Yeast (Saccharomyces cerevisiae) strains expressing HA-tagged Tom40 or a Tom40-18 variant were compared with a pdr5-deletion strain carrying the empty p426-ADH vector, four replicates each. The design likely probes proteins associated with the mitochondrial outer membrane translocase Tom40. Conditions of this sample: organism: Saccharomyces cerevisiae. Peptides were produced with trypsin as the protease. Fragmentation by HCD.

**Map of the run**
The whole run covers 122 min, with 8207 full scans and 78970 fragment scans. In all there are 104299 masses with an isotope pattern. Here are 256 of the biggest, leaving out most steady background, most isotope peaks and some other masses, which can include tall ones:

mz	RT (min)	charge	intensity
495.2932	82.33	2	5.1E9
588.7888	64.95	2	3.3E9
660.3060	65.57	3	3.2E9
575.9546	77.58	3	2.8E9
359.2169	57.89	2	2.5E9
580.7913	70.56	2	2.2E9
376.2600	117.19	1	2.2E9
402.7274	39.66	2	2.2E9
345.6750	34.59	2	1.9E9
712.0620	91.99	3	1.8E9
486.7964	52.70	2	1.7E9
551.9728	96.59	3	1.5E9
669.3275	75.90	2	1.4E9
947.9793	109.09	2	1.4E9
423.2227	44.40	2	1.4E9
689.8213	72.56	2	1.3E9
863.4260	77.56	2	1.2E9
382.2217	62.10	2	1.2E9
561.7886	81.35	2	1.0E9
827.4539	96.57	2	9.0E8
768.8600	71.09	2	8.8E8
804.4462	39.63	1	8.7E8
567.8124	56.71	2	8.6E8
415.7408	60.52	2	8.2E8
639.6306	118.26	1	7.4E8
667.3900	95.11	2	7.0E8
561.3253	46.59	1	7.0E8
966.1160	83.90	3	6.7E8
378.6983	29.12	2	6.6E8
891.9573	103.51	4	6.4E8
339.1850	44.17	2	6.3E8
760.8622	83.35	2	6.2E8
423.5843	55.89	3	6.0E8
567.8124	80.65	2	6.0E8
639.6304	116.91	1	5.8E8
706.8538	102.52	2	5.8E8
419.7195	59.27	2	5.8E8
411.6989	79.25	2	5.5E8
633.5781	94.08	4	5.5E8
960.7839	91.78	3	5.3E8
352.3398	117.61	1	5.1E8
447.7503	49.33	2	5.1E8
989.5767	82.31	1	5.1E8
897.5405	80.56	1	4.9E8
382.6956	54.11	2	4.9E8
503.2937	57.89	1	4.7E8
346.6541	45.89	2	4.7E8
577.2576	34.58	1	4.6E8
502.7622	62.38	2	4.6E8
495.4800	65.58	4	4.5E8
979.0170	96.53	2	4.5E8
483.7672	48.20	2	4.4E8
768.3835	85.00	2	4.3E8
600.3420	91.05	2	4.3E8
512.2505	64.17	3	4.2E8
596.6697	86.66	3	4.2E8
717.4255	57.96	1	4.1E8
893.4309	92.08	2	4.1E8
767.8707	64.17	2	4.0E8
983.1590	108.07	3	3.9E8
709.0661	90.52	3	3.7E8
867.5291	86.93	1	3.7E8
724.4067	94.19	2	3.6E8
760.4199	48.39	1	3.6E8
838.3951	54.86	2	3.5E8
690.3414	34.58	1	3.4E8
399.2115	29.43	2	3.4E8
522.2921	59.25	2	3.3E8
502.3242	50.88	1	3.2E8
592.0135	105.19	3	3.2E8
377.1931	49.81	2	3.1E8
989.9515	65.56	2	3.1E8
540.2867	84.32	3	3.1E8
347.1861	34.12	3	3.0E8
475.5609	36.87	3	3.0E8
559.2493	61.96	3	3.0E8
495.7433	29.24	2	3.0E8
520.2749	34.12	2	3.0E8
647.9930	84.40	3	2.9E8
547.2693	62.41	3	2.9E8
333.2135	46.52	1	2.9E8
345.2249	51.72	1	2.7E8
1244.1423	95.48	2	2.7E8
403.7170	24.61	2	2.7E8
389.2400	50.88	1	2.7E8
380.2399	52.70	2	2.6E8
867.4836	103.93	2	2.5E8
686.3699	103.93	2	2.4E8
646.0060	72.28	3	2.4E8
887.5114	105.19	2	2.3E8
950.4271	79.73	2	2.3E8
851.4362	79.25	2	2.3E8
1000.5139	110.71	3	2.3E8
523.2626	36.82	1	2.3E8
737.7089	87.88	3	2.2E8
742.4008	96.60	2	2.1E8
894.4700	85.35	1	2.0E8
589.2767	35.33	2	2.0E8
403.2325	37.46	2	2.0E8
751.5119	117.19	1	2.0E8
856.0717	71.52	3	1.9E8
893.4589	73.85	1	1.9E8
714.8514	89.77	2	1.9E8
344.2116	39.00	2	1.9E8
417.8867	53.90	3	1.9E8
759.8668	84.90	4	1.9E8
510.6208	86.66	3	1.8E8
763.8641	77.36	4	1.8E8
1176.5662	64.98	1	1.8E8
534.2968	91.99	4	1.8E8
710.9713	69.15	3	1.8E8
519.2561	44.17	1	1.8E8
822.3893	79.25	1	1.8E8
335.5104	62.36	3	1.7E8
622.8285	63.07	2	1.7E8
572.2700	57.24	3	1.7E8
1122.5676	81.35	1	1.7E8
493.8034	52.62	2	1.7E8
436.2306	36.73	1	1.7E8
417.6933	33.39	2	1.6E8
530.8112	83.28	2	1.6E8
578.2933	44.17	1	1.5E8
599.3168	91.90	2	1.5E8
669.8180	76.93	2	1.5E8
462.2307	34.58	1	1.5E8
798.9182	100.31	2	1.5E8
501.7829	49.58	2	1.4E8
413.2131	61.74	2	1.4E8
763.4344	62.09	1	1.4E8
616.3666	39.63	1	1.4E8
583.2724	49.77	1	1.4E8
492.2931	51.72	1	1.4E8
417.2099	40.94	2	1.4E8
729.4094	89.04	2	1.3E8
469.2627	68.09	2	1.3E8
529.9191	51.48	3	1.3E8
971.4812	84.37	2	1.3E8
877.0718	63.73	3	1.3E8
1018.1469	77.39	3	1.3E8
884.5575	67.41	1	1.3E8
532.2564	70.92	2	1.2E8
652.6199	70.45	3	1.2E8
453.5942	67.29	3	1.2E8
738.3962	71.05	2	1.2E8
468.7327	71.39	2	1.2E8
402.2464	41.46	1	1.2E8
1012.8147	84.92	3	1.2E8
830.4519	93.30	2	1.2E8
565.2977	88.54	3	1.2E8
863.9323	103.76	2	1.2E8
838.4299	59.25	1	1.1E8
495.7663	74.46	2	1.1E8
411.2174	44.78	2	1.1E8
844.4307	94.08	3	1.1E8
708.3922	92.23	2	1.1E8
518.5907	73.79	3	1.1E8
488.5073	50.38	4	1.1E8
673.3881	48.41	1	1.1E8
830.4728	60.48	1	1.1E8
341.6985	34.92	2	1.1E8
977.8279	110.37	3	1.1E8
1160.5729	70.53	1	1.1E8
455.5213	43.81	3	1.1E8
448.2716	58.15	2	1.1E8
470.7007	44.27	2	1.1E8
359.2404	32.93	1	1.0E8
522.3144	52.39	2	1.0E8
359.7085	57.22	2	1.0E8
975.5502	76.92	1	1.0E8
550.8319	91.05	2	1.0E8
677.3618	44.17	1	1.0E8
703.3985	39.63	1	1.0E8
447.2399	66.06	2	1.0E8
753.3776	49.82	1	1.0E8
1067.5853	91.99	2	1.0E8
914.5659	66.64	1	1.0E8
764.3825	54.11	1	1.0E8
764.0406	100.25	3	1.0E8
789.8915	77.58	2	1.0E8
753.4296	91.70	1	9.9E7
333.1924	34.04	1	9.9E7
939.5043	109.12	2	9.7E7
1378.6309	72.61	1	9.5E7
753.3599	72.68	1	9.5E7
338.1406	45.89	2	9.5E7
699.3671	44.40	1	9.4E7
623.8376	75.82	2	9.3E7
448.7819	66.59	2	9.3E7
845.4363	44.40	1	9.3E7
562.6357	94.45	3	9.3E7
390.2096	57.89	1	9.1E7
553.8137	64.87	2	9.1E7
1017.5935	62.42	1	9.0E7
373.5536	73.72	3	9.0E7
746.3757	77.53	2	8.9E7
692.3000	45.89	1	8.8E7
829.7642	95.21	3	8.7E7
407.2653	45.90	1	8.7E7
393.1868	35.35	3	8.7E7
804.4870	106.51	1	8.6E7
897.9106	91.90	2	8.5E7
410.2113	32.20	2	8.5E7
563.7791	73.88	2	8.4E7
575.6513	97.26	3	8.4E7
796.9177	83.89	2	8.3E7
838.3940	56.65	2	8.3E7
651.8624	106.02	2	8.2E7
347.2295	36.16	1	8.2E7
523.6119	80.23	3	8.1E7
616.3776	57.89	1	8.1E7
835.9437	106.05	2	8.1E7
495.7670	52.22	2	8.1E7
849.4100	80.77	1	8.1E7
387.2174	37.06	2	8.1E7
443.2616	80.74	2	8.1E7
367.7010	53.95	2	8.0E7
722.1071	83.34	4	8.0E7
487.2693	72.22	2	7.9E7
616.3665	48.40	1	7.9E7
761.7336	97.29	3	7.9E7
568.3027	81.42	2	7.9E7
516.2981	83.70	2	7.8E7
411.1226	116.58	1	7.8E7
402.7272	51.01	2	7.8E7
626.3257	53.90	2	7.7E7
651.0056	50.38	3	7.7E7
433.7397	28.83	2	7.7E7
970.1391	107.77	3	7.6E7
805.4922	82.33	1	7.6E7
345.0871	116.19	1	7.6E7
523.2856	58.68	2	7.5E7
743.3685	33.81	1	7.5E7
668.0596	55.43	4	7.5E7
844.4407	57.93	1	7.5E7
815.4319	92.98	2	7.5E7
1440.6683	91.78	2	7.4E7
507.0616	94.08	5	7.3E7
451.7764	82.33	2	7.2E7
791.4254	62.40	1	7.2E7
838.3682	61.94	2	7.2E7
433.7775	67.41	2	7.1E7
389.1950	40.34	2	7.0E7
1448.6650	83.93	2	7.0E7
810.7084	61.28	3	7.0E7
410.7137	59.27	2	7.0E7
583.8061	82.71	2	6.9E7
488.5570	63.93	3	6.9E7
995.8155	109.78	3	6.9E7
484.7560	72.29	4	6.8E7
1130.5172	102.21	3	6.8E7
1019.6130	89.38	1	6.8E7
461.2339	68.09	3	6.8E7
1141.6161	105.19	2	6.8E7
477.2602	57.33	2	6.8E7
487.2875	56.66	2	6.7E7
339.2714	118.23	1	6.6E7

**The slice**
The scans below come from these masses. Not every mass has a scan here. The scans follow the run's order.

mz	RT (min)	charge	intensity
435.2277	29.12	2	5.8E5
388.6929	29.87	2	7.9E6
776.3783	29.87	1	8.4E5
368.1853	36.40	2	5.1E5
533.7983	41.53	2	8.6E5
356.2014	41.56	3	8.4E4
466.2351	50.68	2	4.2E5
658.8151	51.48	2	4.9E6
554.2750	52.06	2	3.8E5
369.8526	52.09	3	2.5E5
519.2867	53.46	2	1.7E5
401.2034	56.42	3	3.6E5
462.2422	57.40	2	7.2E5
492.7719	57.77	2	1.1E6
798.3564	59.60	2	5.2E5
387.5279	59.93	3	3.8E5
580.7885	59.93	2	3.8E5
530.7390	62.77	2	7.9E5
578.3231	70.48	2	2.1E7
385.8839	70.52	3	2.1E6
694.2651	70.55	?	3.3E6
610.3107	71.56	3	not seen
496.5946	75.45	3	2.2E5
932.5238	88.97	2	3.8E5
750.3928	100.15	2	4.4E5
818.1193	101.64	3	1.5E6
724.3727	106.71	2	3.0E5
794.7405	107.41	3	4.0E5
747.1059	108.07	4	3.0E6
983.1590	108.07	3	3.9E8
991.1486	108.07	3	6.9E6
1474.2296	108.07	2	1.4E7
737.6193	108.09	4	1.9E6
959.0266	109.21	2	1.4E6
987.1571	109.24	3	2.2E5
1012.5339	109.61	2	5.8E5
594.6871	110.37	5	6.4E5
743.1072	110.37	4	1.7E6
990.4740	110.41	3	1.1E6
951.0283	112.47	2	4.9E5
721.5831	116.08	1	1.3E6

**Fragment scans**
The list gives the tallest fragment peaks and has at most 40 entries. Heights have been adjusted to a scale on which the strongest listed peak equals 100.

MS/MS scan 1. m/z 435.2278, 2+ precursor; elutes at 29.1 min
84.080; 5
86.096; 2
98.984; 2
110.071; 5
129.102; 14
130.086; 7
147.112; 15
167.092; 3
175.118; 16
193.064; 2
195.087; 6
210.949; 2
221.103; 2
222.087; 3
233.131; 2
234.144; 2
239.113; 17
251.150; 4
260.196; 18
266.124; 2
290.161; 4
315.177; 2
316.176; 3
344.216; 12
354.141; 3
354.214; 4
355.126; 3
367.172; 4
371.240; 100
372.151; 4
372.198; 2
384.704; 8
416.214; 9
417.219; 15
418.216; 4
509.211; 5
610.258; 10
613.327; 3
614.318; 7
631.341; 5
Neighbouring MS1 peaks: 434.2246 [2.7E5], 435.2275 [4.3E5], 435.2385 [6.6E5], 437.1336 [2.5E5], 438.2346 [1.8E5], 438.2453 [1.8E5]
Leading candidate: THQQDLK (prob. 0.98)
Annotation: 84.080: imm K-NH3, 86.096: imm L/I, 110.071: imm H, 129.102: y1-H2O, 130.086: y1-NH3, 147.112: y1, 221.103: b2-H2O, 239.113: b2, 260.196: y2, 316.176: y5^2, 367.172: b3, 372.151: int(QQD), 384.704: y6^2, 509.211: int(HQQD), 610.258: b5, 613.327: y5-H2O, 614.318: y5-NH3, 631.341: y5

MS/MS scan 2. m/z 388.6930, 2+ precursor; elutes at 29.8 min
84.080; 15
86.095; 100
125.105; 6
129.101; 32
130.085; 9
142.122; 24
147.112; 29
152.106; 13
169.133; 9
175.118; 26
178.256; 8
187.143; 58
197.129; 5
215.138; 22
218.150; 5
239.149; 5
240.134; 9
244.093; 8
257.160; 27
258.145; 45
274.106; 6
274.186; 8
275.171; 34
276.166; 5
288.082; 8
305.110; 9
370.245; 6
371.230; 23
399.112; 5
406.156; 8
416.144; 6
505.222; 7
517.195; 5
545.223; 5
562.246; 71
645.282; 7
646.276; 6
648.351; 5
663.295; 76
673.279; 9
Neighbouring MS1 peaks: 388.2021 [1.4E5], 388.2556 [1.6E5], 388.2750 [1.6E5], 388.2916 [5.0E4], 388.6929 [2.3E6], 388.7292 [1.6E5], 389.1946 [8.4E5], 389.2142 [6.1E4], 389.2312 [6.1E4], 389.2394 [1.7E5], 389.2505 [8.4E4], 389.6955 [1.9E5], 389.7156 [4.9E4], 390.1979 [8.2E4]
Leading candidate: LTGDDQK (prob. 0.90)
Annotation: 84.080: imm K-NH3, 86.095: imm L/I, 129.101: y1-H2O, 130.085: y1-NH3, 147.112: y1, 187.143: a2, 197.129: b2-H2O, 215.138: b2, 244.093: int(DQ), 257.160: y2-H2O, 258.145: y2-NH3, 275.171: y2, 288.082: int(GDD), 505.222: y4, 545.223: y5-NH3, 562.246: y5, 645.282: y6-H2O, 646.276: y6-NH3, 663.295: y6

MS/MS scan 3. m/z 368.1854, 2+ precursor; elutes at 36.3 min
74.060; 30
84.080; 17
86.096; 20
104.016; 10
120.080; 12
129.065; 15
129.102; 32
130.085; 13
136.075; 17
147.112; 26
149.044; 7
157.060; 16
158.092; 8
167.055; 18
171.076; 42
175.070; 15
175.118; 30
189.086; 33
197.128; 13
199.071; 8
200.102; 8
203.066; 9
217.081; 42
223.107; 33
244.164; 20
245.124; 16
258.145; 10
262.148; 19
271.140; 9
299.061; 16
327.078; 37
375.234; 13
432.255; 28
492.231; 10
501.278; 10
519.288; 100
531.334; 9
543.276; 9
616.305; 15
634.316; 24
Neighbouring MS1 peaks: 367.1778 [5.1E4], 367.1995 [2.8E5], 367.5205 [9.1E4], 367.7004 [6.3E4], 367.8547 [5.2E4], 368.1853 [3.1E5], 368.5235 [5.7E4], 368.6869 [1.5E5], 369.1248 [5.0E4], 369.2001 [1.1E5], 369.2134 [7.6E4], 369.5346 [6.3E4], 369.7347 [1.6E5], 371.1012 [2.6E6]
Leading candidate: TDSGISR (prob. 0.98)
Annotation: 74.060: a1, 86.096: imm L/I, 158.092: y1-NH3, 175.070: int(DS-CO), 175.118: y1, 189.086: a2, 199.071: b2-H2O, 203.066: int(DS), 217.081: b2, 245.124: y2-NH3, 258.145: int(SGI), 262.148: y2, 375.234: y3, 432.255: y4, 501.278: y5-H2O, 519.288: y5, 616.305: y6-H2O, 634.316: y6

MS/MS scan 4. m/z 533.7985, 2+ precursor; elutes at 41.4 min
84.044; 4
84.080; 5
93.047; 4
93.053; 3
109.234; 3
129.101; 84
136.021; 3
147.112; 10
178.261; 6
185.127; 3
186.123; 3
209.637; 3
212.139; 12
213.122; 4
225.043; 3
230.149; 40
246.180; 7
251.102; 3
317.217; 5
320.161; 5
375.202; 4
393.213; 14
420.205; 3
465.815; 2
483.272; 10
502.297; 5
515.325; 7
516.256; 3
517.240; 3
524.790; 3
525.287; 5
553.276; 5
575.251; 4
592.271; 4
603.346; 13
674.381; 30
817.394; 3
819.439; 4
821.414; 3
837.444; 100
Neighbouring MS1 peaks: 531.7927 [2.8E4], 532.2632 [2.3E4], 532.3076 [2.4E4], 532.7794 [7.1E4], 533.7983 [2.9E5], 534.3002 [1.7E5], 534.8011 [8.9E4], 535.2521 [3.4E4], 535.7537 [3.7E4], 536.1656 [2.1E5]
Leading candidate: TKYATNAAVK (prob. 0.99)
Annotation: 84.080: imm K-NH3, 129.101: y1-H2O, 147.112: y1, 212.139: b2-H2O, 213.122: b2-NH3, 230.149: b2, 246.180: y2, 317.217: y3, 375.202: b3-H2O, 393.213: b3, 483.272: y9^2, 502.297: y5, 524.790: p-H2O^2, 525.287: p-NH3^2, 603.346: y6, 674.381: y7, 819.439: y8-H2O, 821.414: b8, 837.444: y8

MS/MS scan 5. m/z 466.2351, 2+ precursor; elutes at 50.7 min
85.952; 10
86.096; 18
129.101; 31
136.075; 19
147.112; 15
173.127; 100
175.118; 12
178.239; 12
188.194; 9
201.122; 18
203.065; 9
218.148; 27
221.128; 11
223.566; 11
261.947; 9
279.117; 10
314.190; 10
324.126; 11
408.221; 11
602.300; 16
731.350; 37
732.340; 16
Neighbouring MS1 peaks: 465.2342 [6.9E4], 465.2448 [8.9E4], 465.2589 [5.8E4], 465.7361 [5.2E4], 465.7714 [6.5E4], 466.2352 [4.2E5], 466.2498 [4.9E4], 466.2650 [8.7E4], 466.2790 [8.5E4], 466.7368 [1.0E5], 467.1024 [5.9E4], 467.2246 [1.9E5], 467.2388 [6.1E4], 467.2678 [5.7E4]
Leading candidate: SIEGHFNK (prob. 0.80)
Annotation: 86.096: imm L/I, 129.101: y1-H2O, 147.112: y1, 173.127: a2, 201.122: b2, 324.126: int(EGH), 408.221: y3, 602.300: y5, 731.350: y6

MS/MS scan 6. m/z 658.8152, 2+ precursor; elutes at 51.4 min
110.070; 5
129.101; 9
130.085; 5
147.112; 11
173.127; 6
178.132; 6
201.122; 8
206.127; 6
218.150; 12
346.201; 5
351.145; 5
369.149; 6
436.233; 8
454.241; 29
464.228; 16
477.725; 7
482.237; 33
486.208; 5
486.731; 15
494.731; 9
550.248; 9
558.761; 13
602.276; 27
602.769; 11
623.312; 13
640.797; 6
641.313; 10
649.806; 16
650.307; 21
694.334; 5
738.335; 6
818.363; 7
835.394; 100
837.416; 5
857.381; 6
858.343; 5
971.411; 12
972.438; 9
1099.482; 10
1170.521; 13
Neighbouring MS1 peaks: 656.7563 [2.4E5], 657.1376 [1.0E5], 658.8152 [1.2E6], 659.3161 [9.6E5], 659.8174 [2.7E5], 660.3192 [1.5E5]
Leading candidate: LSGSHPDYNQAK (prob. 0.99)
Annotation: 110.070: imm H, 130.085: y1-NH3, 147.112: y1, 173.127: a2, 201.122: b2, 218.150: y2, 454.241: a5, 464.228: b5-H2O, 477.725: y8-H2O^2, 482.237: b5, 486.208: b9^2, 486.731: y8^2, 550.248: b10^2, 558.761: y10^2, 602.276: y11^2, 623.312: y5, 649.806: p-H2O^2, 650.307: p-NH3^2, 738.335: y6, 818.363: y7-NH3, 835.394: y7, 857.381: b8, 971.411: b9, 972.438: y8, 1099.482: b10, 1170.521: b11

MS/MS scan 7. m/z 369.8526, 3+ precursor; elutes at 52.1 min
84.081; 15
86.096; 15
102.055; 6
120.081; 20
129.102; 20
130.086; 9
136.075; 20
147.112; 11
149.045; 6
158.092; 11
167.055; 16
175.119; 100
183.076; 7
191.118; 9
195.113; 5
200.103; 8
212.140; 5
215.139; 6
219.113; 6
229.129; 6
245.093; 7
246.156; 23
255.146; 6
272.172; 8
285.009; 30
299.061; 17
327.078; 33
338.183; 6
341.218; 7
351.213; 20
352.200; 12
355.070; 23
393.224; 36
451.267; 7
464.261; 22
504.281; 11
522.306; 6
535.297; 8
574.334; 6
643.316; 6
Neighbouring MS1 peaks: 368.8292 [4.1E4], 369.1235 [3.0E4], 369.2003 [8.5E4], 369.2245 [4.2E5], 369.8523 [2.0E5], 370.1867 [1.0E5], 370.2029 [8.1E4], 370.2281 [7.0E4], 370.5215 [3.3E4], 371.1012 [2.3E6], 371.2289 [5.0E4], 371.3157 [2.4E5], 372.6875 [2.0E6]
Leading candidate: AKDEEAAFAR (prob. 0.98)
Annotation: 84.081: imm K-NH3, 102.055: imm E, 120.081: imm F, 158.092: y1-NH3, 175.119: y1, 229.129: y2-NH3, 246.156: y2, 393.224: y3, 464.261: y4, 535.297: y5

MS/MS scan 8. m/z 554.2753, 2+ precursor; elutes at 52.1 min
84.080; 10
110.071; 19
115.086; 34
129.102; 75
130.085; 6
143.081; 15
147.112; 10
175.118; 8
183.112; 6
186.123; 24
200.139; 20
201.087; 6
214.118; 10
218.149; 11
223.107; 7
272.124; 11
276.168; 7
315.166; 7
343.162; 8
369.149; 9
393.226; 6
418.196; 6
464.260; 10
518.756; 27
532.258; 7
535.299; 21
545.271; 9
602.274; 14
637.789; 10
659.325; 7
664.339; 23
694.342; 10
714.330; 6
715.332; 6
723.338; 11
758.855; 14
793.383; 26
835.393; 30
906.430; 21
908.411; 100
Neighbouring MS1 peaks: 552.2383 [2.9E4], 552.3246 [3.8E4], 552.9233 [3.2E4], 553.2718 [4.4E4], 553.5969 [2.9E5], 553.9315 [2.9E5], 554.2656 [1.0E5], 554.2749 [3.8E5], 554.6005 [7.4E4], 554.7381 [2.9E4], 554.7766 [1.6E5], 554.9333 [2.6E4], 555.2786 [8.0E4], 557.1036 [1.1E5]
The same neutral mass as scan 7, in a different charge state and at about the same time. Recurring here: that scan's y1, y3, y4 and y5.
Leading candidate: AKDEEAAFAR (prob. 0.99)
Annotation: 84.080: imm K-NH3, 115.086: int(AA-CO), 143.081: int(AA), 175.118: y1, 183.112: b2-NH3, 200.139: b2, 201.087: int(EA), 272.124: int(EAA), 315.166: b3, 393.226: y3, 464.260: y4, 518.756: y9^2, 535.299: y5, 545.271: p-H2O^2, 664.339: y6, 715.332: b7, 793.383: y7, 908.411: y8

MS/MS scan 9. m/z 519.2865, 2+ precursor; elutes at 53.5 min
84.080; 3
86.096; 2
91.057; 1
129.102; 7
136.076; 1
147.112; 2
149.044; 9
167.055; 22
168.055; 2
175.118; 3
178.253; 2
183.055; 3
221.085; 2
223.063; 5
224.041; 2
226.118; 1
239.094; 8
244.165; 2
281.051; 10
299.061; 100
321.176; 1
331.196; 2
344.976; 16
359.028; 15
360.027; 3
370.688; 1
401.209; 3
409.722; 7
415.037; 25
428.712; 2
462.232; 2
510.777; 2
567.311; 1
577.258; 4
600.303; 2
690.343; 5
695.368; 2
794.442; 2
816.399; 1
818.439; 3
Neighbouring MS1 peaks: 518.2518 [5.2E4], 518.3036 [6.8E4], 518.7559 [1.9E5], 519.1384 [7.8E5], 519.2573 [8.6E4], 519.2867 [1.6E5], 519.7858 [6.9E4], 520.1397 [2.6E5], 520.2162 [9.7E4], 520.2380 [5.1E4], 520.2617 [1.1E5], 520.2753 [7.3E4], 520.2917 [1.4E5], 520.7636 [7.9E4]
Leading candidate: DKVQFVSSK (prob. 0.90)
Annotation: 84.080: imm K-NH3, 129.102: y1-H2O, 147.112: y1, 226.118: b2-H2O, 321.176: y3, 510.777: p-NH3^2, 567.311: y5, 695.368: y6, 794.442: y7

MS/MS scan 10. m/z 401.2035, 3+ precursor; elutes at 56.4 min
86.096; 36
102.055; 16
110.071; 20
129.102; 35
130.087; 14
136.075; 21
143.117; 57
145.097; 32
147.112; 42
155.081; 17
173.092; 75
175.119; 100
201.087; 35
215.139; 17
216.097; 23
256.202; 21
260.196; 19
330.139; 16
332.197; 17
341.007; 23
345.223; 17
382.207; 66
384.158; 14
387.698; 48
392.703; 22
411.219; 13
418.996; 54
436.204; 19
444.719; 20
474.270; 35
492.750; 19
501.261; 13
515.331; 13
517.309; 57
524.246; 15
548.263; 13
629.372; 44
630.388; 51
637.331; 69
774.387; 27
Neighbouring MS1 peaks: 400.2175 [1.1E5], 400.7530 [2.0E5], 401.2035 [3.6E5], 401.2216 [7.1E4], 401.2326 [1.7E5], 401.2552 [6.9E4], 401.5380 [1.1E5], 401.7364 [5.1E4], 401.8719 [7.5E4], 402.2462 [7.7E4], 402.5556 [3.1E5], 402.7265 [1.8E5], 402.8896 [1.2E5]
Leading candidate: AELNHYEAVR (prob. 0.99)
Annotation: 86.096: imm L/I, 102.055: imm E, 110.071: imm H, 136.075: imm Y, 173.092: a2, 175.119: y1, 201.087: b2, 345.223: y3, 387.698: y6^2, 436.204: y7-NH3^2, 444.719: y7^2, 474.270: y4, 492.750: y8-NH3^2, 501.261: y8^2, 637.331: y5, 774.387: y6

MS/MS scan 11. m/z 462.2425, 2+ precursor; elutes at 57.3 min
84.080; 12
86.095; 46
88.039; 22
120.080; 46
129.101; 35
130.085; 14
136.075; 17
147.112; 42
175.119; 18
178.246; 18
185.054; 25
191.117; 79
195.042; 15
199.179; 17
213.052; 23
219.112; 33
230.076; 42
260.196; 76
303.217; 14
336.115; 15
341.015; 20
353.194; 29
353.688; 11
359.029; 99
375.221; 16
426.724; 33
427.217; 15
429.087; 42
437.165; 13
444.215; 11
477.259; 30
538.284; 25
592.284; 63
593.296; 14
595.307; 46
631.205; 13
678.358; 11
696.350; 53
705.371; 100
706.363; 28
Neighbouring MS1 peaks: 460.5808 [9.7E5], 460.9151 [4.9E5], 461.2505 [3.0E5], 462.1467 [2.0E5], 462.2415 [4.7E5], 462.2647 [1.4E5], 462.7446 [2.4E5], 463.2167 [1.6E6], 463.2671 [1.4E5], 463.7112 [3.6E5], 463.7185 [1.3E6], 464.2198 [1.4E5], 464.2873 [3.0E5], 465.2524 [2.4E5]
Leading candidate: AFLDC[+71.0371]KR (prob. 0.90)
Annotation: 84.080: imm K-NH3, 86.095: imm L/I, 88.039: imm D, 120.080: imm F, 175.119: y1, 191.117: a2, 219.112: b2, 303.217: y2, 353.194: y5^2, 426.724: y6^2, 477.259: y3, 592.284: y4, 705.371: y5

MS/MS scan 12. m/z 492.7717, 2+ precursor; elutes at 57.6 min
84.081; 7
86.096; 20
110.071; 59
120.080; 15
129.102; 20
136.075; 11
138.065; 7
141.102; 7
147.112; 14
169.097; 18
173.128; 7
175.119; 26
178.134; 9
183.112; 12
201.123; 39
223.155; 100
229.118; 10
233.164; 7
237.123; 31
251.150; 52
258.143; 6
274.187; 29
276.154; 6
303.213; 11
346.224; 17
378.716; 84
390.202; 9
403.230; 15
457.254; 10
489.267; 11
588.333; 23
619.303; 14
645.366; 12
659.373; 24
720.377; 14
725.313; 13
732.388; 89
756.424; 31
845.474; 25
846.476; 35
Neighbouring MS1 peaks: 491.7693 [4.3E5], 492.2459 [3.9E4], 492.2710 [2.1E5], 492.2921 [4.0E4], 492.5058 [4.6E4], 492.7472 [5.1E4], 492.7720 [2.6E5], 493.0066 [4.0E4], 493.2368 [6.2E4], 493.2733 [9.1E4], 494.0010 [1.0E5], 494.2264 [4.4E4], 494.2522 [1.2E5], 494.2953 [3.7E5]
Leading candidate: EVPAVVNEK (prob. 0.99)
Annotation: 84.081: imm K-NH3, 129.102: y1-H2O, 147.112: y1, 201.123: a2, 229.118: b2, 258.143: y2-H2O, 276.154: y2, 378.716: y7^2, 390.202: y3, 489.267: y4, 588.333: y5, 659.373: y6, 756.424: y7
Likely also present: HILTDEVR, 2+, precursor 491.77. Ions: 175.119: y1, 251.150: b2, 274.187: y2, 403.230: y3, 619.303: y5, 732.388: y6, 845.474: y7

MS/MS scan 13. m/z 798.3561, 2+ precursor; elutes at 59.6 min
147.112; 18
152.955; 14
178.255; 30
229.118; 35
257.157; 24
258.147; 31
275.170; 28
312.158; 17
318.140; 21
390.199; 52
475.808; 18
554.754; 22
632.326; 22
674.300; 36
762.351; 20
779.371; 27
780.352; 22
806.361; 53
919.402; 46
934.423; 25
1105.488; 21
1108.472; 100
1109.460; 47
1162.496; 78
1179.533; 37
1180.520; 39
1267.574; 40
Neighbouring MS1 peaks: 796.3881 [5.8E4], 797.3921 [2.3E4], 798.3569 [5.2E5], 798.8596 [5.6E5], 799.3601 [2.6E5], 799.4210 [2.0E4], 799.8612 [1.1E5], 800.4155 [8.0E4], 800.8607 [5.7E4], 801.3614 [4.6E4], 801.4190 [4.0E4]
Leading candidate: IDTSAC[+71.0371]QC[+71.0371]EIDQK (prob. 0.90)
Annotation: 147.112: y1, 229.118: b2, 258.147: y2-NH3, 275.170: y2, 312.158: b3-H2O, 390.199: y3, 632.326: y5, 806.361: y6, 934.423: y7, 1108.472: y8, 1162.496: y9-NH3, 1179.533: y9

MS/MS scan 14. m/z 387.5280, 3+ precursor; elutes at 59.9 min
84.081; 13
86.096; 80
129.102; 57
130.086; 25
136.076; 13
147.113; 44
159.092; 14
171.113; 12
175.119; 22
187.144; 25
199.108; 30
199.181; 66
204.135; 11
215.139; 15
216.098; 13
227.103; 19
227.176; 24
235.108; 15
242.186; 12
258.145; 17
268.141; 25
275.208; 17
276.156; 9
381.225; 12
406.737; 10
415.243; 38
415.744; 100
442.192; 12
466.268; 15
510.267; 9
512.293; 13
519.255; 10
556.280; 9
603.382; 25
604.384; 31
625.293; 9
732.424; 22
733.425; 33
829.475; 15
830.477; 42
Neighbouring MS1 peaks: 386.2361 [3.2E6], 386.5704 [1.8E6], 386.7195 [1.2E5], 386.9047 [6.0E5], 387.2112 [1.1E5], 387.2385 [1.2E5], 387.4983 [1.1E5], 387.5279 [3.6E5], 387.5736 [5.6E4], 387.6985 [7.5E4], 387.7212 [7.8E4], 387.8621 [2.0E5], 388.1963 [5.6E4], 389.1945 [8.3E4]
Leading candidate: QRIEDGWEK (prob. 0.90)
Annotation: 84.081: imm K-NH3, 86.096: imm L/I, 129.102: y1-H2O, 130.086: y1-NH3, 147.113: y1, 159.092: imm W, 258.145: y2-H2O, 268.141: b2-NH3, 276.156: y2, 381.225: b3-NH3, 510.267: b4-NH3, 519.255: y4, 625.293: b5-NH3

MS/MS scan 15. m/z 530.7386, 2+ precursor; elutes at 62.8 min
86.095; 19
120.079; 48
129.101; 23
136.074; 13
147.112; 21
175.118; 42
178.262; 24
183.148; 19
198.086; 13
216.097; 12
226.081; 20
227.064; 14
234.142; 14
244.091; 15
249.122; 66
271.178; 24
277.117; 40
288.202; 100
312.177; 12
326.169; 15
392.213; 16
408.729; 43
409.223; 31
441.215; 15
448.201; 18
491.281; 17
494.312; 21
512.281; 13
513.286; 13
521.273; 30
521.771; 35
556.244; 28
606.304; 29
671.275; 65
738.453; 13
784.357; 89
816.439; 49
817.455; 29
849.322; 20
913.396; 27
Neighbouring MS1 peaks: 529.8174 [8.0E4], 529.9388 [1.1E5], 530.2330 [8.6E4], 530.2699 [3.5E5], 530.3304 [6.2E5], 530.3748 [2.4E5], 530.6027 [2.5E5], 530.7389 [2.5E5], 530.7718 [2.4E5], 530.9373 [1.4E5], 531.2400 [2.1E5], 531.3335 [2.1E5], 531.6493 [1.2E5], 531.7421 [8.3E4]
Leading candidate: FEIDDEHR (prob. 0.99)
Annotation: 86.095: imm L/I, 120.079: imm F, 175.118: y1, 249.122: a2, 277.117: b2, 312.177: y2, 441.215: y3, 448.201: y7-H2O^2, 556.244: y4, 671.275: y5, 784.357: y6, 913.396: y7

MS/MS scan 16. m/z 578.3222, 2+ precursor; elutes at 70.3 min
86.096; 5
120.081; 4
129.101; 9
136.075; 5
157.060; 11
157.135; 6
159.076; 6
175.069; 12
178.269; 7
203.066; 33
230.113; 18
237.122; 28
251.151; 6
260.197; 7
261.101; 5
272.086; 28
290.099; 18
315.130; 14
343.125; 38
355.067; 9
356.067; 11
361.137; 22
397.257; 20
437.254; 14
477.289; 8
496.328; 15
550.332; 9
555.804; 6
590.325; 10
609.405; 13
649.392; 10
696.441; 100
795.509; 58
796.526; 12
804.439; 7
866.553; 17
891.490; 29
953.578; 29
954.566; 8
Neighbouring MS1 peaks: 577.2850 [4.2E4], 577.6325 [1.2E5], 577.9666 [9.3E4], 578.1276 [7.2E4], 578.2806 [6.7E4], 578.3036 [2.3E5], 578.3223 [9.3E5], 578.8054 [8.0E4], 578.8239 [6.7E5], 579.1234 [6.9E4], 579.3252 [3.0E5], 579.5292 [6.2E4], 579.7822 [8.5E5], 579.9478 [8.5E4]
Leading candidate: SDSAVSIVHLK (prob. 0.99)
Annotation: 86.096: imm L/I, 129.101: y1-H2O, 159.076: int(SA), 175.069: a2, 203.066: b2, 251.151: int(HL), 260.197: y2, 272.086: b3-H2O, 290.099: b3, 343.125: b4-H2O, 361.137: b4, 397.257: y3, 437.254: int(SIVH), 477.289: y9^2, 496.328: y4, 609.405: y5, 696.441: y6, 795.509: y7, 866.553: y8, 953.578: y9

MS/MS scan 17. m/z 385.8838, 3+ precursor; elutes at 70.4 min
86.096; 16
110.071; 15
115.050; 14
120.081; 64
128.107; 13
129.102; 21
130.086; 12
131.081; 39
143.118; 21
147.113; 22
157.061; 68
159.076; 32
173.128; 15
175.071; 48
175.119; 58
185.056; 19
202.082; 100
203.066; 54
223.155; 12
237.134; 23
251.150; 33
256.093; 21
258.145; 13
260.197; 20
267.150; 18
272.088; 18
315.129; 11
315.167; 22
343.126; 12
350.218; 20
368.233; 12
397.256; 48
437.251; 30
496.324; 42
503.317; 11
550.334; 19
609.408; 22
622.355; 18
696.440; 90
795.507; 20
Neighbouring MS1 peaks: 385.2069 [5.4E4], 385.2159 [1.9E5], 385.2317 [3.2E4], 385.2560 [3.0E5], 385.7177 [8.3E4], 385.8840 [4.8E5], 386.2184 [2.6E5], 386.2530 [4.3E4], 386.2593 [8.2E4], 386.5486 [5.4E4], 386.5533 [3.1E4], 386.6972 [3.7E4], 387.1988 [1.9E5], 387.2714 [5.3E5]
The same neutral mass as scan 16, in a different charge state and at about the same time. Shared peaks include that scan's b2, y2, y3, y4, y5, y6 and y7.
Leading candidate: SDSAVSIVHLK (prob. 0.99)
Annotation: 86.096: imm L/I, 110.071: imm H, 129.102: y1-H2O, 130.086: y1-NH3, 147.113: y1, 175.071: a2, 185.056: b2-H2O, 203.066: b2, 258.145: int(SAV), 260.197: y2, 272.088: b3-H2O, 343.126: b4-H2O, 350.218: int(IVH), 397.256: y3, 437.251: int(SIVH), 496.324: y4, 609.408: y5, 696.440: y6, 795.507: y7

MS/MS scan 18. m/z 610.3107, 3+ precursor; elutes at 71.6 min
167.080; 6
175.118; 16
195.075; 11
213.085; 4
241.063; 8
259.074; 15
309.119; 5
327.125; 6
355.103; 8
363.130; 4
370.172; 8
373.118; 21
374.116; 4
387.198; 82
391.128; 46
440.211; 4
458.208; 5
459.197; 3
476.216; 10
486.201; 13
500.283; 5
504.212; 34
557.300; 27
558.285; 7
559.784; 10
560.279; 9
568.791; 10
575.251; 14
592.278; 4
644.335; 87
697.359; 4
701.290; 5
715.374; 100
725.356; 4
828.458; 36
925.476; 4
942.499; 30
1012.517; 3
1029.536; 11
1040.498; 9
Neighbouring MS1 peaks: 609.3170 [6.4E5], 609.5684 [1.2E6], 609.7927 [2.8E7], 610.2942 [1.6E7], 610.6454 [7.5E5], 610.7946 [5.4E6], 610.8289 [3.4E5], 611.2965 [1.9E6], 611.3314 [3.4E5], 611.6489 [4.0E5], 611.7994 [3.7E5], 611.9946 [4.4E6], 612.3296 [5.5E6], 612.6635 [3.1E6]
Leading candidate: unknown

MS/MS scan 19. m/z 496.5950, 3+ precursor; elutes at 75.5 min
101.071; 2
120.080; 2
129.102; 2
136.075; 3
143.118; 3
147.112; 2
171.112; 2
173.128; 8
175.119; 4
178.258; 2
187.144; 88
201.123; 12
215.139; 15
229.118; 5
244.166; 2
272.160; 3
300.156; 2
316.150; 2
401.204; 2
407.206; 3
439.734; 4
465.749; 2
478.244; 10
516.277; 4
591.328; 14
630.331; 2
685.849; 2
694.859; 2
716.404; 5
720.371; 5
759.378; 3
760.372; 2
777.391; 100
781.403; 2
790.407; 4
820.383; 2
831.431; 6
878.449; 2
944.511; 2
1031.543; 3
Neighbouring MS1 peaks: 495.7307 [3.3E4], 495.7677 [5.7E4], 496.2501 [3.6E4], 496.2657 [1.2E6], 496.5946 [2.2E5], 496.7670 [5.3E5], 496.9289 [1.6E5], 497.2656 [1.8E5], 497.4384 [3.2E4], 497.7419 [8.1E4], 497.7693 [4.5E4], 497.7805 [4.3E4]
Leading candidate: VEDLSLDGLNEKR (prob. 0.99)
Annotation: 175.119: y1, 201.123: a2, 229.118: b2, 316.150: a3, 516.277: y9^2, 630.331: y11^2, 685.849: y12-H2O^2, 694.859: y12^2, 716.404: y6, 831.431: y7, 944.511: y8, 1031.543: y9

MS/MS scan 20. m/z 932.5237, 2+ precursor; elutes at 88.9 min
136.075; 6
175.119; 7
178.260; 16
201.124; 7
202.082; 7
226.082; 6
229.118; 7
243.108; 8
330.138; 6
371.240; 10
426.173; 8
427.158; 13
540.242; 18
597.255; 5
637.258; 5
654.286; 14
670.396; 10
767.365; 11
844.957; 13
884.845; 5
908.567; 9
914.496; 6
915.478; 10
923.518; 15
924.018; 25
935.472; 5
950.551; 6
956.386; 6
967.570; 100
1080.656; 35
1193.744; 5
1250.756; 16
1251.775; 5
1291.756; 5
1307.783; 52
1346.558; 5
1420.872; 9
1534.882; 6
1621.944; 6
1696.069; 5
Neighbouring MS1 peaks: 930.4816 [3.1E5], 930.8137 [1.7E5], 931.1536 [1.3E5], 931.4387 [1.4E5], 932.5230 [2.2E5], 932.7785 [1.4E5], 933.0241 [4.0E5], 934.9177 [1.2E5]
Leading candidate: QNSNLGGIIPTVNGKPVR (prob. 0.99)
Annotation: 175.119: y1, 201.124: int(TV), 202.082: int(NS), 226.082: b2-NH3, 243.108: b2, 330.138: b3, 371.240: y3, 426.173: b4-H2O, 427.158: b4-NH3, 540.242: b5-NH3, 597.255: b6-NH3, 654.286: b7-NH3, 670.396: y6, 767.365: b8-NH3, 923.518: p-H2O^2, 924.018: p-NH3^2, 950.551: y9-NH3, 967.570: y9, 1080.656: y10, 1193.744: y11, 1250.756: y12, 1307.783: y13, 1420.872: y14, 1534.882: y15, 1621.944: y16

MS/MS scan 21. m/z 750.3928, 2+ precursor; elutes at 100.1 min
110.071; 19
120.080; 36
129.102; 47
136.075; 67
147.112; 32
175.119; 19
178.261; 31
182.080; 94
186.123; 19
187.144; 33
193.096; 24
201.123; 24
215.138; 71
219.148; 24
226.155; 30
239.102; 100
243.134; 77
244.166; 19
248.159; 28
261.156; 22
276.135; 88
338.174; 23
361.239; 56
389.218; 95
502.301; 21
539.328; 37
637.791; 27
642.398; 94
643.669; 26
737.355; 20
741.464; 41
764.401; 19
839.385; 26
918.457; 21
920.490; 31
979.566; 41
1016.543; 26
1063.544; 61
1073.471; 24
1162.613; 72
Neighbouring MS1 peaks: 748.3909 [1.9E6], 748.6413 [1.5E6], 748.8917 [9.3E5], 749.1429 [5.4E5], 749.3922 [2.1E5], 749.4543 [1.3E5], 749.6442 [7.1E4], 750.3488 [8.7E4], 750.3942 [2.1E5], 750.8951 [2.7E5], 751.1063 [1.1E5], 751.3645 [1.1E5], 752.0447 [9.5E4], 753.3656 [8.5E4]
Leading candidate: LEYDPKFIGVVGY (prob. 0.99)
Annotation: 120.080: imm F, 136.075: imm Y, 182.080: y1, 215.138: a2, 239.102: y2, 243.134: b2, 338.174: y3, 642.398: int(PKFIGV), 979.566: y9, 1063.544: b9, 1162.613: b10

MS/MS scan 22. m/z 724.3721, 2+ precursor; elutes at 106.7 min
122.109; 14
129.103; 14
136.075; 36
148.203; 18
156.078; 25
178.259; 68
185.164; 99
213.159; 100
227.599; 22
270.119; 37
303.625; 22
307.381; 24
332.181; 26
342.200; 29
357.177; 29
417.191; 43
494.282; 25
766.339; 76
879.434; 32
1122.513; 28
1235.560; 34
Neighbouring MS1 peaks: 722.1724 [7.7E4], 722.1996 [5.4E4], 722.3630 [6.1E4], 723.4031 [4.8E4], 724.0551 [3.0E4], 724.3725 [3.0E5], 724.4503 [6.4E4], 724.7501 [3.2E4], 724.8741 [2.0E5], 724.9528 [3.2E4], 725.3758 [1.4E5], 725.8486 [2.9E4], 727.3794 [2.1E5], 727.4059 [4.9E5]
Leading candidate: VLLDQIYWFNH (prob. 0.99)
Annotation: 136.075: imm Y, 156.078: y1, 185.164: a2, 213.159: b2, 270.119: y2, 357.177: int(LDQ), 417.191: y3, 766.339: y5, 879.434: y6, 1122.513: y8, 1235.560: y9

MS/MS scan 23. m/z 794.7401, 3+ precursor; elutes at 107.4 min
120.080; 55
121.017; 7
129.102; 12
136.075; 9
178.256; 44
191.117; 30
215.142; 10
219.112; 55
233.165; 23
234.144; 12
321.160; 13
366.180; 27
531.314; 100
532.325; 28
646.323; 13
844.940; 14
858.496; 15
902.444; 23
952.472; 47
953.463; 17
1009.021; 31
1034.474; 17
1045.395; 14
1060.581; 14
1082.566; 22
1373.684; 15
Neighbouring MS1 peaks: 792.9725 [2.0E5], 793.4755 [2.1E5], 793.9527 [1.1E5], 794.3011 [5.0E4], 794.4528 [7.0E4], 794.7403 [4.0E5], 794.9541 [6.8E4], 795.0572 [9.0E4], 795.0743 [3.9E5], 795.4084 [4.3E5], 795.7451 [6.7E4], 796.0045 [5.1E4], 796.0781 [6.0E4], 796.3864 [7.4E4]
Leading candidate: FAFLTDLEDETNKLVDPSISK (prob. 0.90)
Annotation: 120.080: imm F, 129.102: y1-H2O, 191.117: a2, 219.112: b2, 234.144: y2, 366.180: b3, 531.314: y5, 858.496: y8, 952.472: y17^2, 1009.021: y18^2, 1034.474: b9-H2O, 1082.566: y19^2

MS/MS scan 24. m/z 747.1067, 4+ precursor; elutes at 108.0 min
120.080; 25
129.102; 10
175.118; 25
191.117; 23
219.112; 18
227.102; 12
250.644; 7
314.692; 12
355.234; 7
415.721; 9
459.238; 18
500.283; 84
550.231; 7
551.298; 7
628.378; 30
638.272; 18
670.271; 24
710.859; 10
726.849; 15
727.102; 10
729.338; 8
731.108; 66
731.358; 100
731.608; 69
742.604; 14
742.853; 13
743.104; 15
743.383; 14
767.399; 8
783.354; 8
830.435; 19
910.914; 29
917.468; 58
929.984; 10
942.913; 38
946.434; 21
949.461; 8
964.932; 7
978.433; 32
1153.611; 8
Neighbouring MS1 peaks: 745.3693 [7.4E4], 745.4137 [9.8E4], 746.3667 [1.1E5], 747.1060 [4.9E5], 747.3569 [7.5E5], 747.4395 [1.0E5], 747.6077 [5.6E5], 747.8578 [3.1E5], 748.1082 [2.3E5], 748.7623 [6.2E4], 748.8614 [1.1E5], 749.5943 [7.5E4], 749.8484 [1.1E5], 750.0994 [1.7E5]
Leading candidate: FASAGYM(+15.99)VFVPDILFGDAISSDKPIDR with a calcium ion in place of two protons (+37.947 Da); the site is not settled (prob. 0.40)
Annotation: 120.080: imm F, 175.118: y1, 191.117: a2, 219.112: b2, 250.644: y4^2, 314.692: y5^2, 415.721: y7^2, 459.238: y8^2, 500.283: y4, 551.298: y10^2, 628.378: y5, 710.859: y13^2, 731.108: p-CH4SO^4, 731.358: p-CH4SO^4+i, 731.608: p-CH4SO^4+2i, 742.604: p-H2O^4, 742.853: p-NH3^4, 743.104: p-NH3^4+i, 767.399: y14^2, 830.435: y7, 917.468: y8

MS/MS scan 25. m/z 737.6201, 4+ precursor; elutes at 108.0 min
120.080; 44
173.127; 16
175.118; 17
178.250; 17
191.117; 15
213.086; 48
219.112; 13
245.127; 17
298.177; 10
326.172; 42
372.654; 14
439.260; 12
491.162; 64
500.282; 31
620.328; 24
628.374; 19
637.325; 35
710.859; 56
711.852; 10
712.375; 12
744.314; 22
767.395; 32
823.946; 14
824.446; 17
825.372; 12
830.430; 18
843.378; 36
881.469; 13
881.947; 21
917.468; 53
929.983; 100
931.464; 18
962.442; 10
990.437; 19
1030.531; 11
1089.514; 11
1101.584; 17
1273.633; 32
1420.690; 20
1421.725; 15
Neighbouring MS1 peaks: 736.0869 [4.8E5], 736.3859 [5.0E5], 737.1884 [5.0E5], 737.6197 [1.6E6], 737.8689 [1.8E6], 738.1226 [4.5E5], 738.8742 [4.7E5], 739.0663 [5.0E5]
Leading candidate: FASAGYM(+15.99)VFVPDILFGDAISSDKPIDR (prob. 0.99)
Annotation: 120.080: imm F, 175.118: y1, 191.117: a2, 213.086: int(PD), 219.112: b2, 326.172: int(PDI), 500.282: y4, 620.328: y17^3, 628.374: y5, 637.325: y12^2, 710.859: y13^2, 744.314: b7, 767.395: y14^2, 823.946: y15^2, 824.446: y15^2+i, 825.372: b8-H2O, 830.430: y7, 843.378: b8, 881.469: y16^2, 917.468: y8, 929.983: y17^2, 962.442: a9, 990.437: b9, 1089.514: b10, 1101.584: y10, 1273.633: y12, 1420.690: y13

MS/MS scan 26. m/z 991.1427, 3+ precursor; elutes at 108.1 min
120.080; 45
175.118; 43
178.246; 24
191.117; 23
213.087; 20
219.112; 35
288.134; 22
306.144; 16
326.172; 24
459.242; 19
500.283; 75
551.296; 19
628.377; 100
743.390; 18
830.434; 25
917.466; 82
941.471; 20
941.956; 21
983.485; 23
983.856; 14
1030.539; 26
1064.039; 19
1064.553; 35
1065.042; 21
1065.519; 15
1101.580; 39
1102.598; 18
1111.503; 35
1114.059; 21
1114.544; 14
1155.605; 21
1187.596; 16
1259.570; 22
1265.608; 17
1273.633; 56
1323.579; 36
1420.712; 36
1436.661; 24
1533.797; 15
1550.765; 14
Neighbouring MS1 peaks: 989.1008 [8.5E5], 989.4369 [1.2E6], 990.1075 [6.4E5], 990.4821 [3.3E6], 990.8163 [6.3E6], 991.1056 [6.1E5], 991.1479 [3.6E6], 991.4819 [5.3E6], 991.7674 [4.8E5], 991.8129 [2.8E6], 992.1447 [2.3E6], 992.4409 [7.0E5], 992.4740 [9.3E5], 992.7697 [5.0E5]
Relative to scan 25, the neutral mass is about 23.95 Da heavier. Shared peaks include that scan's y1, y4, y5, y7, y8, y10, y12 and y13. Shifted by that mass, divided by the ion's charge: scan 25's y17^2 to 941.956.
Leading candidate: FASAGYM(+15.99)VFVPDILFGDAISSDKPIDR, carrying an aluminium ion in place of three protons (+23.958 Da) at an undetermined site (prob. 0.90)
Annotation: 120.080: imm F, 175.118: y1, 191.117: a2, 219.112: b2, 288.134: b3-H2O, 306.144: b3, 326.172: int(PID), 459.242: y8^2, 500.283: y4, 551.296: y10^2, 628.377: y5, 743.390: y6, 830.434: y7, 917.466: y8, 941.956: y17^2, 1030.539: y9, 1065.042: y19^2, 1101.580: y10, 1114.544: y20^2, 1273.633: y12, 1420.712: y13, 1533.797: y14

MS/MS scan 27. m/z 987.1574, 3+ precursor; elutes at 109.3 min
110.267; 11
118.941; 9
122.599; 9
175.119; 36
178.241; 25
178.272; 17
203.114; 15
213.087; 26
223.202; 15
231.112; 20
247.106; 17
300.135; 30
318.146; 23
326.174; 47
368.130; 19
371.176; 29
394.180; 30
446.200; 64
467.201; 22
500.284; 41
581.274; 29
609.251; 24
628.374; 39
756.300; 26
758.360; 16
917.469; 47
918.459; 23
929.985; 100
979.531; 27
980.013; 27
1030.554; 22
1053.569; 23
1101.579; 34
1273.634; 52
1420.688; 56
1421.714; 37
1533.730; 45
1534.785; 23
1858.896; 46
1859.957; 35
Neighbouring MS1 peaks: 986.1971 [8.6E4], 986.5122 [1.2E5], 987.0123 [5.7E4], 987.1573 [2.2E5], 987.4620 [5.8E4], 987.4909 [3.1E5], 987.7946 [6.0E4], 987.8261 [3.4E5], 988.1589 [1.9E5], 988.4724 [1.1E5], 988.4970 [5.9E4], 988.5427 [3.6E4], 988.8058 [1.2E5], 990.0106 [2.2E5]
Leading candidate: (+27.99)-FASAGYMVFVPDILFGDAISSDKPIDR (prob. 0.35)
Annotation: 175.119: y1, 213.087: int(PD), 247.106: b2, 326.174: int(PDI), 394.180: int(YMV), 500.284: y4, 628.374: y5, 756.300: b7, 917.469: y8, 929.985: y17^2, 979.531: y18^2, 1030.554: y9, 1101.579: y10, 1273.634: y12, 1420.688: y13, 1858.896: b17

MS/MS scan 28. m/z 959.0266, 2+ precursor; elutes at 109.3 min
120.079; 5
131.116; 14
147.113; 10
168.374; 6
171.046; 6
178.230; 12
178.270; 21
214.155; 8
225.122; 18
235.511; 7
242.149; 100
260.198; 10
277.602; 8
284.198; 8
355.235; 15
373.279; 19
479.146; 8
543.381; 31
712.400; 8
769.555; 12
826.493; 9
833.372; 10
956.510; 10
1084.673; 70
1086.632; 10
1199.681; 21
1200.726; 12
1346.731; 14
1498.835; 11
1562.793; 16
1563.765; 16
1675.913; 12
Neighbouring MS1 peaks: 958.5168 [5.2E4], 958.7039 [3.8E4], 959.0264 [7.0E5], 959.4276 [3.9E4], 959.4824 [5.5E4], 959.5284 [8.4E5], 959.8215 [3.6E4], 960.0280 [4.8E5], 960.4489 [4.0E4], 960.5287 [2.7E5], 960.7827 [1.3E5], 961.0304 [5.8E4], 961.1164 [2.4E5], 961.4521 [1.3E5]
Leading candidate: LQLSEM(+15.99)DPSMLIGILIK (prob. 0.99)
Annotation: 147.113: y1, 214.155: a2, 225.122: b2-NH3, 242.149: b2, 260.198: y2, 284.198: int(LIG), 355.235: b3, 373.279: y3, 479.146: int(SEM(+15.99)D), 543.381: y5, 769.555: y7, 833.372: b7, 1084.673: y10, 1346.731: y12, 1562.793: y14, 1675.913: y15

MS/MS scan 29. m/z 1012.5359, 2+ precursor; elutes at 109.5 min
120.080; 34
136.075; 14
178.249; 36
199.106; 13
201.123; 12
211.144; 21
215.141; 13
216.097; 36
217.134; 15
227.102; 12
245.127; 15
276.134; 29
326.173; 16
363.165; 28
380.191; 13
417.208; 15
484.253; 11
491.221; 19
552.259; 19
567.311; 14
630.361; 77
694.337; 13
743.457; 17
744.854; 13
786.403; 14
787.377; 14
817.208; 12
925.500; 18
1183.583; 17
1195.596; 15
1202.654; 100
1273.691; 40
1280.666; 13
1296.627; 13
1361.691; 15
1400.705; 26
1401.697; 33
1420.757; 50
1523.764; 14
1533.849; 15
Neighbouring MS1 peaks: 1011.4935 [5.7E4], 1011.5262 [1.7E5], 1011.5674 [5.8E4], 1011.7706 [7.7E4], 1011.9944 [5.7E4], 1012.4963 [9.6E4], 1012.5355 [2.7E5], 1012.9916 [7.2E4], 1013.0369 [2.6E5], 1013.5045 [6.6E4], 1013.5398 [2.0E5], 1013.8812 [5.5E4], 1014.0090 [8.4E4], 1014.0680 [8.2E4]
Leading candidate: NTFQIFAPSQFLPTWVK (prob. 0.99)
Annotation: 120.080: imm F, 199.106: int(PT), 211.144: int(LP), 216.097: b2, 276.134: int(FQ), 363.165: b3, 484.253: int(PTWV), 491.221: b4, 630.361: y5, 1202.654: y10, 1273.691: y11, 1420.757: y12, 1533.849: y13

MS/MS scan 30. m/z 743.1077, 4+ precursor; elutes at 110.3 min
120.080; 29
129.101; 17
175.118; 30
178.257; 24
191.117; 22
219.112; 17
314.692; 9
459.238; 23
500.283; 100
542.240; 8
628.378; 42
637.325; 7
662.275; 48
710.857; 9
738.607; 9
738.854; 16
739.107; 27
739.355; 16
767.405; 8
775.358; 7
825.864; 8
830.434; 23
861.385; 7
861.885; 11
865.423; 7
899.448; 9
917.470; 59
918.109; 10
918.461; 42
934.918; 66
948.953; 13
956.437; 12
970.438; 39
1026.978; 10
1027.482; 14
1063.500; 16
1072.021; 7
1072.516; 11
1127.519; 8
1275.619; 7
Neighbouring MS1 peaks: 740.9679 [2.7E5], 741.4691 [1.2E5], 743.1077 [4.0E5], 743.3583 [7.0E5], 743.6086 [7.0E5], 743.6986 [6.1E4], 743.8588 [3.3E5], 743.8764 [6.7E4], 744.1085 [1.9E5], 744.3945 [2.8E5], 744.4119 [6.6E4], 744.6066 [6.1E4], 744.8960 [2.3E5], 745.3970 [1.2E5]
Leading candidate: FASAGYMVFVPDILFGDAISSDKPIDR, carrying a calcium ion in place of two protons (+37.947 Da) at an undetermined site (prob. 0.40)
Annotation: 120.080: imm F, 175.118: y1, 191.117: a2, 219.112: b2, 314.692: y5^2, 459.238: y8^2, 500.283: y4, 628.378: y5, 637.325: y12^2, 710.857: y13^2, 738.607: p-H2O^4, 738.854: p-NH3^4, 739.107: p-NH3^4+i, 739.355: p-NH3^4+2i, 767.405: y14^2, 830.434: y7, 899.448: y8-H2O, 917.470: y8, 948.953: y17^2, 956.437: b9-H2O, 1063.500: y19-NH3^2, 1072.021: y19^2, 1072.516: y19^2+i

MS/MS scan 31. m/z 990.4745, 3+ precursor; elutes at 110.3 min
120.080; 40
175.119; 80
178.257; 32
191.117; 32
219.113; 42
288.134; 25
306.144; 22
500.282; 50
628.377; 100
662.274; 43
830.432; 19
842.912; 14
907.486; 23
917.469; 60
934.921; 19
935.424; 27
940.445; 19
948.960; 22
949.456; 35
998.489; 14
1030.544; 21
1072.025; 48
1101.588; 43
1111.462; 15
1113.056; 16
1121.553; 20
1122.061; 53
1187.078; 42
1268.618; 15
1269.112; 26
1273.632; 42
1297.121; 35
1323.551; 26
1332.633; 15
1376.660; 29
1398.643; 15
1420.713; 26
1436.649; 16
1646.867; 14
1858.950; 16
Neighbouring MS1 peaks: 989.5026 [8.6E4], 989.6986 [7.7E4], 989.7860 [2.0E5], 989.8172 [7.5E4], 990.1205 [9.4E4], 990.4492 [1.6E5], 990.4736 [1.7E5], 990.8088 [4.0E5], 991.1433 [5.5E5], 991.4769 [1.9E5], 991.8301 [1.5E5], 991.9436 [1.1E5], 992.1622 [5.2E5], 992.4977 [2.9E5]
Compared with scan 25, this peptide measures about 21.95 Da heavier. Recurring here: that scan's y1, y4, y5, y7, y8, y10, y12 and y13.
Leading candidate: FASAGYMVFVPDILFGDAISSDKPIDR, carrying a calcium ion in place of two protons (+37.947 Da) at an undetermined site (prob. 0.90)
Annotation: 120.080: imm F, 175.119: y1, 191.117: a2, 219.113: b2, 288.134: b3-H2O, 306.144: b3, 500.282: y4, 628.377: y5, 830.432: y7, 917.469: y8, 940.445: y17-NH3^2, 948.960: y17^2, 949.456: y17^2+i, 998.489: y18^2, 1030.544: y9, 1072.025: y19^2, 1101.588: y10, 1113.056: y20-NH3^2, 1121.553: y20^2, 1122.061: y20^2+i, 1187.078: y21^2, 1268.618: y22^2, 1269.112: y22^2+i, 1273.632: y12, 1297.121: y23^2, 1323.551: b12, 1332.633: y24^2, 1420.713: y13, 1646.867: y15

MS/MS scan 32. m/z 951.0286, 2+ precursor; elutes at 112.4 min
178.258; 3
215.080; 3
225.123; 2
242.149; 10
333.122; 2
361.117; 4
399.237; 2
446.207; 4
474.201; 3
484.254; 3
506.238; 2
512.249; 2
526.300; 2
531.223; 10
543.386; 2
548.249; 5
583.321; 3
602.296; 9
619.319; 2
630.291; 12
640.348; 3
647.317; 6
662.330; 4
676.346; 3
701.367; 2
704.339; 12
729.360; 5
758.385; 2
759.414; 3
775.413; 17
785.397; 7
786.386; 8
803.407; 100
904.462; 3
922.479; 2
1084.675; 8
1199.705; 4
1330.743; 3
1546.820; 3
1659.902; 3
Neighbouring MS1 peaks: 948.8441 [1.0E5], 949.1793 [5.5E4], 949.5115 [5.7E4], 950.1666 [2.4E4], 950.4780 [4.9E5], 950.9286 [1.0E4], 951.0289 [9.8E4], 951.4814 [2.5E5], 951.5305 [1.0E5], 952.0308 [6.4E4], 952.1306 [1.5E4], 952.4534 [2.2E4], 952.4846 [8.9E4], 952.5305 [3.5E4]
Compared with scan 28, the neutral mass is about 16.00 Da lighter. Recurring here: that scan's b2, y5 and y10. Shifted by that mass: scan 28's y12 to 1330.743, y14 to 1546.820, y15 to 1659.902.
Leading candidate: LQLSEMDPSMLIGILIK (prob. 0.90)
Annotation: 225.123: b2-NH3, 242.149: b2, 543.386: y5, 1084.675: y10, 1199.705: y11, 1330.743: y12, 1546.820: y14, 1659.902: y15

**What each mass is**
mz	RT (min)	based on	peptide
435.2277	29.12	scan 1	THQQDLK
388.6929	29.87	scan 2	LTGDDQK
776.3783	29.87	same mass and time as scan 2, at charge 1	LTGDDQK
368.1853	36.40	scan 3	TDSGISR
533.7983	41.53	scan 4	TKYATNAAVK
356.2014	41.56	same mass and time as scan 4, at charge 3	TKYATNAAVK
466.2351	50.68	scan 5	SIEGHFNK (uncertain)
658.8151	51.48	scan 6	LSGSHPDYNQAK
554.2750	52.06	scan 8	AKDEEAAFAR
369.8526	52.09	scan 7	AKDEEAAFAR
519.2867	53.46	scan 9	DKVQFVSSK
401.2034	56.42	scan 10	AELNHYEAVR
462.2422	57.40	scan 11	AFLDC[+71.0371]KR
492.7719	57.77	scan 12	EVPAVVNEK
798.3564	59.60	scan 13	IDTSAC[+71.0371]QC[+71.0371]EIDQK
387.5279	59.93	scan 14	QRIEDGWEK
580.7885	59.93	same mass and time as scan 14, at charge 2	QRIEDGWEK
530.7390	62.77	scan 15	FEIDDEHR
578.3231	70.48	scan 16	SDSAVSIVHLK
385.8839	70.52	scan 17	SDSAVSIVHLK
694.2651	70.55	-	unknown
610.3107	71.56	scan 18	unknown
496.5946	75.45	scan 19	VEDLSLDGLNEKR
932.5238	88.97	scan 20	QNSNLGGIIPTVNGKPVR
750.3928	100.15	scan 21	LEYDPKFIGVVGY
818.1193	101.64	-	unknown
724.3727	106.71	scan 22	VLLDQIYWFNH
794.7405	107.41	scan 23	FAFLTDLEDETNKLVDPSISK
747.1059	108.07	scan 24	FASAGYM(+15.99)VFVPDILFGDAISSDKPIDR + a calcium ion in place of two protons (+37.947 Da) (site open) (only a guess)
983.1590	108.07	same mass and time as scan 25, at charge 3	FASAGYM(+15.99)VFVPDILFGDAISSDKPIDR
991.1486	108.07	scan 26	FASAGYM(+15.99)VFVPDILFGDAISSDKPIDR + an aluminium ion in place of three protons (+23.958 Da) (site open)
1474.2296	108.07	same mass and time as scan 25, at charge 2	FASAGYM(+15.99)VFVPDILFGDAISSDKPIDR
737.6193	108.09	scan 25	FASAGYM(+15.99)VFVPDILFGDAISSDKPIDR
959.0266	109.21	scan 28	LQLSEM(+15.99)DPSMLIGILIK
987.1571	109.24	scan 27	(+27.99)-FASAGYMVFVPDILFGDAISSDKPIDR (only a guess)
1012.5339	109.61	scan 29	NTFQIFAPSQFLPTWVK
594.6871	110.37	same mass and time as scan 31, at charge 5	FASAGYMVFVPDILFGDAISSDKPIDR plus a calcium ion in place of two protons (+37.947 Da), site not determined
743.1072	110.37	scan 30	FASAGYMVFVPDILFGDAISSDKPIDR with a calcium ion in place of two protons (+37.947 Da); the site is not settled (only a guess)
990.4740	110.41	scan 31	FASAGYMVFVPDILFGDAISSDKPIDR with a calcium ion in place of two protons (+37.947 Da) (unlocalised)
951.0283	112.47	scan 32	LQLSEMDPSMLIGILIK
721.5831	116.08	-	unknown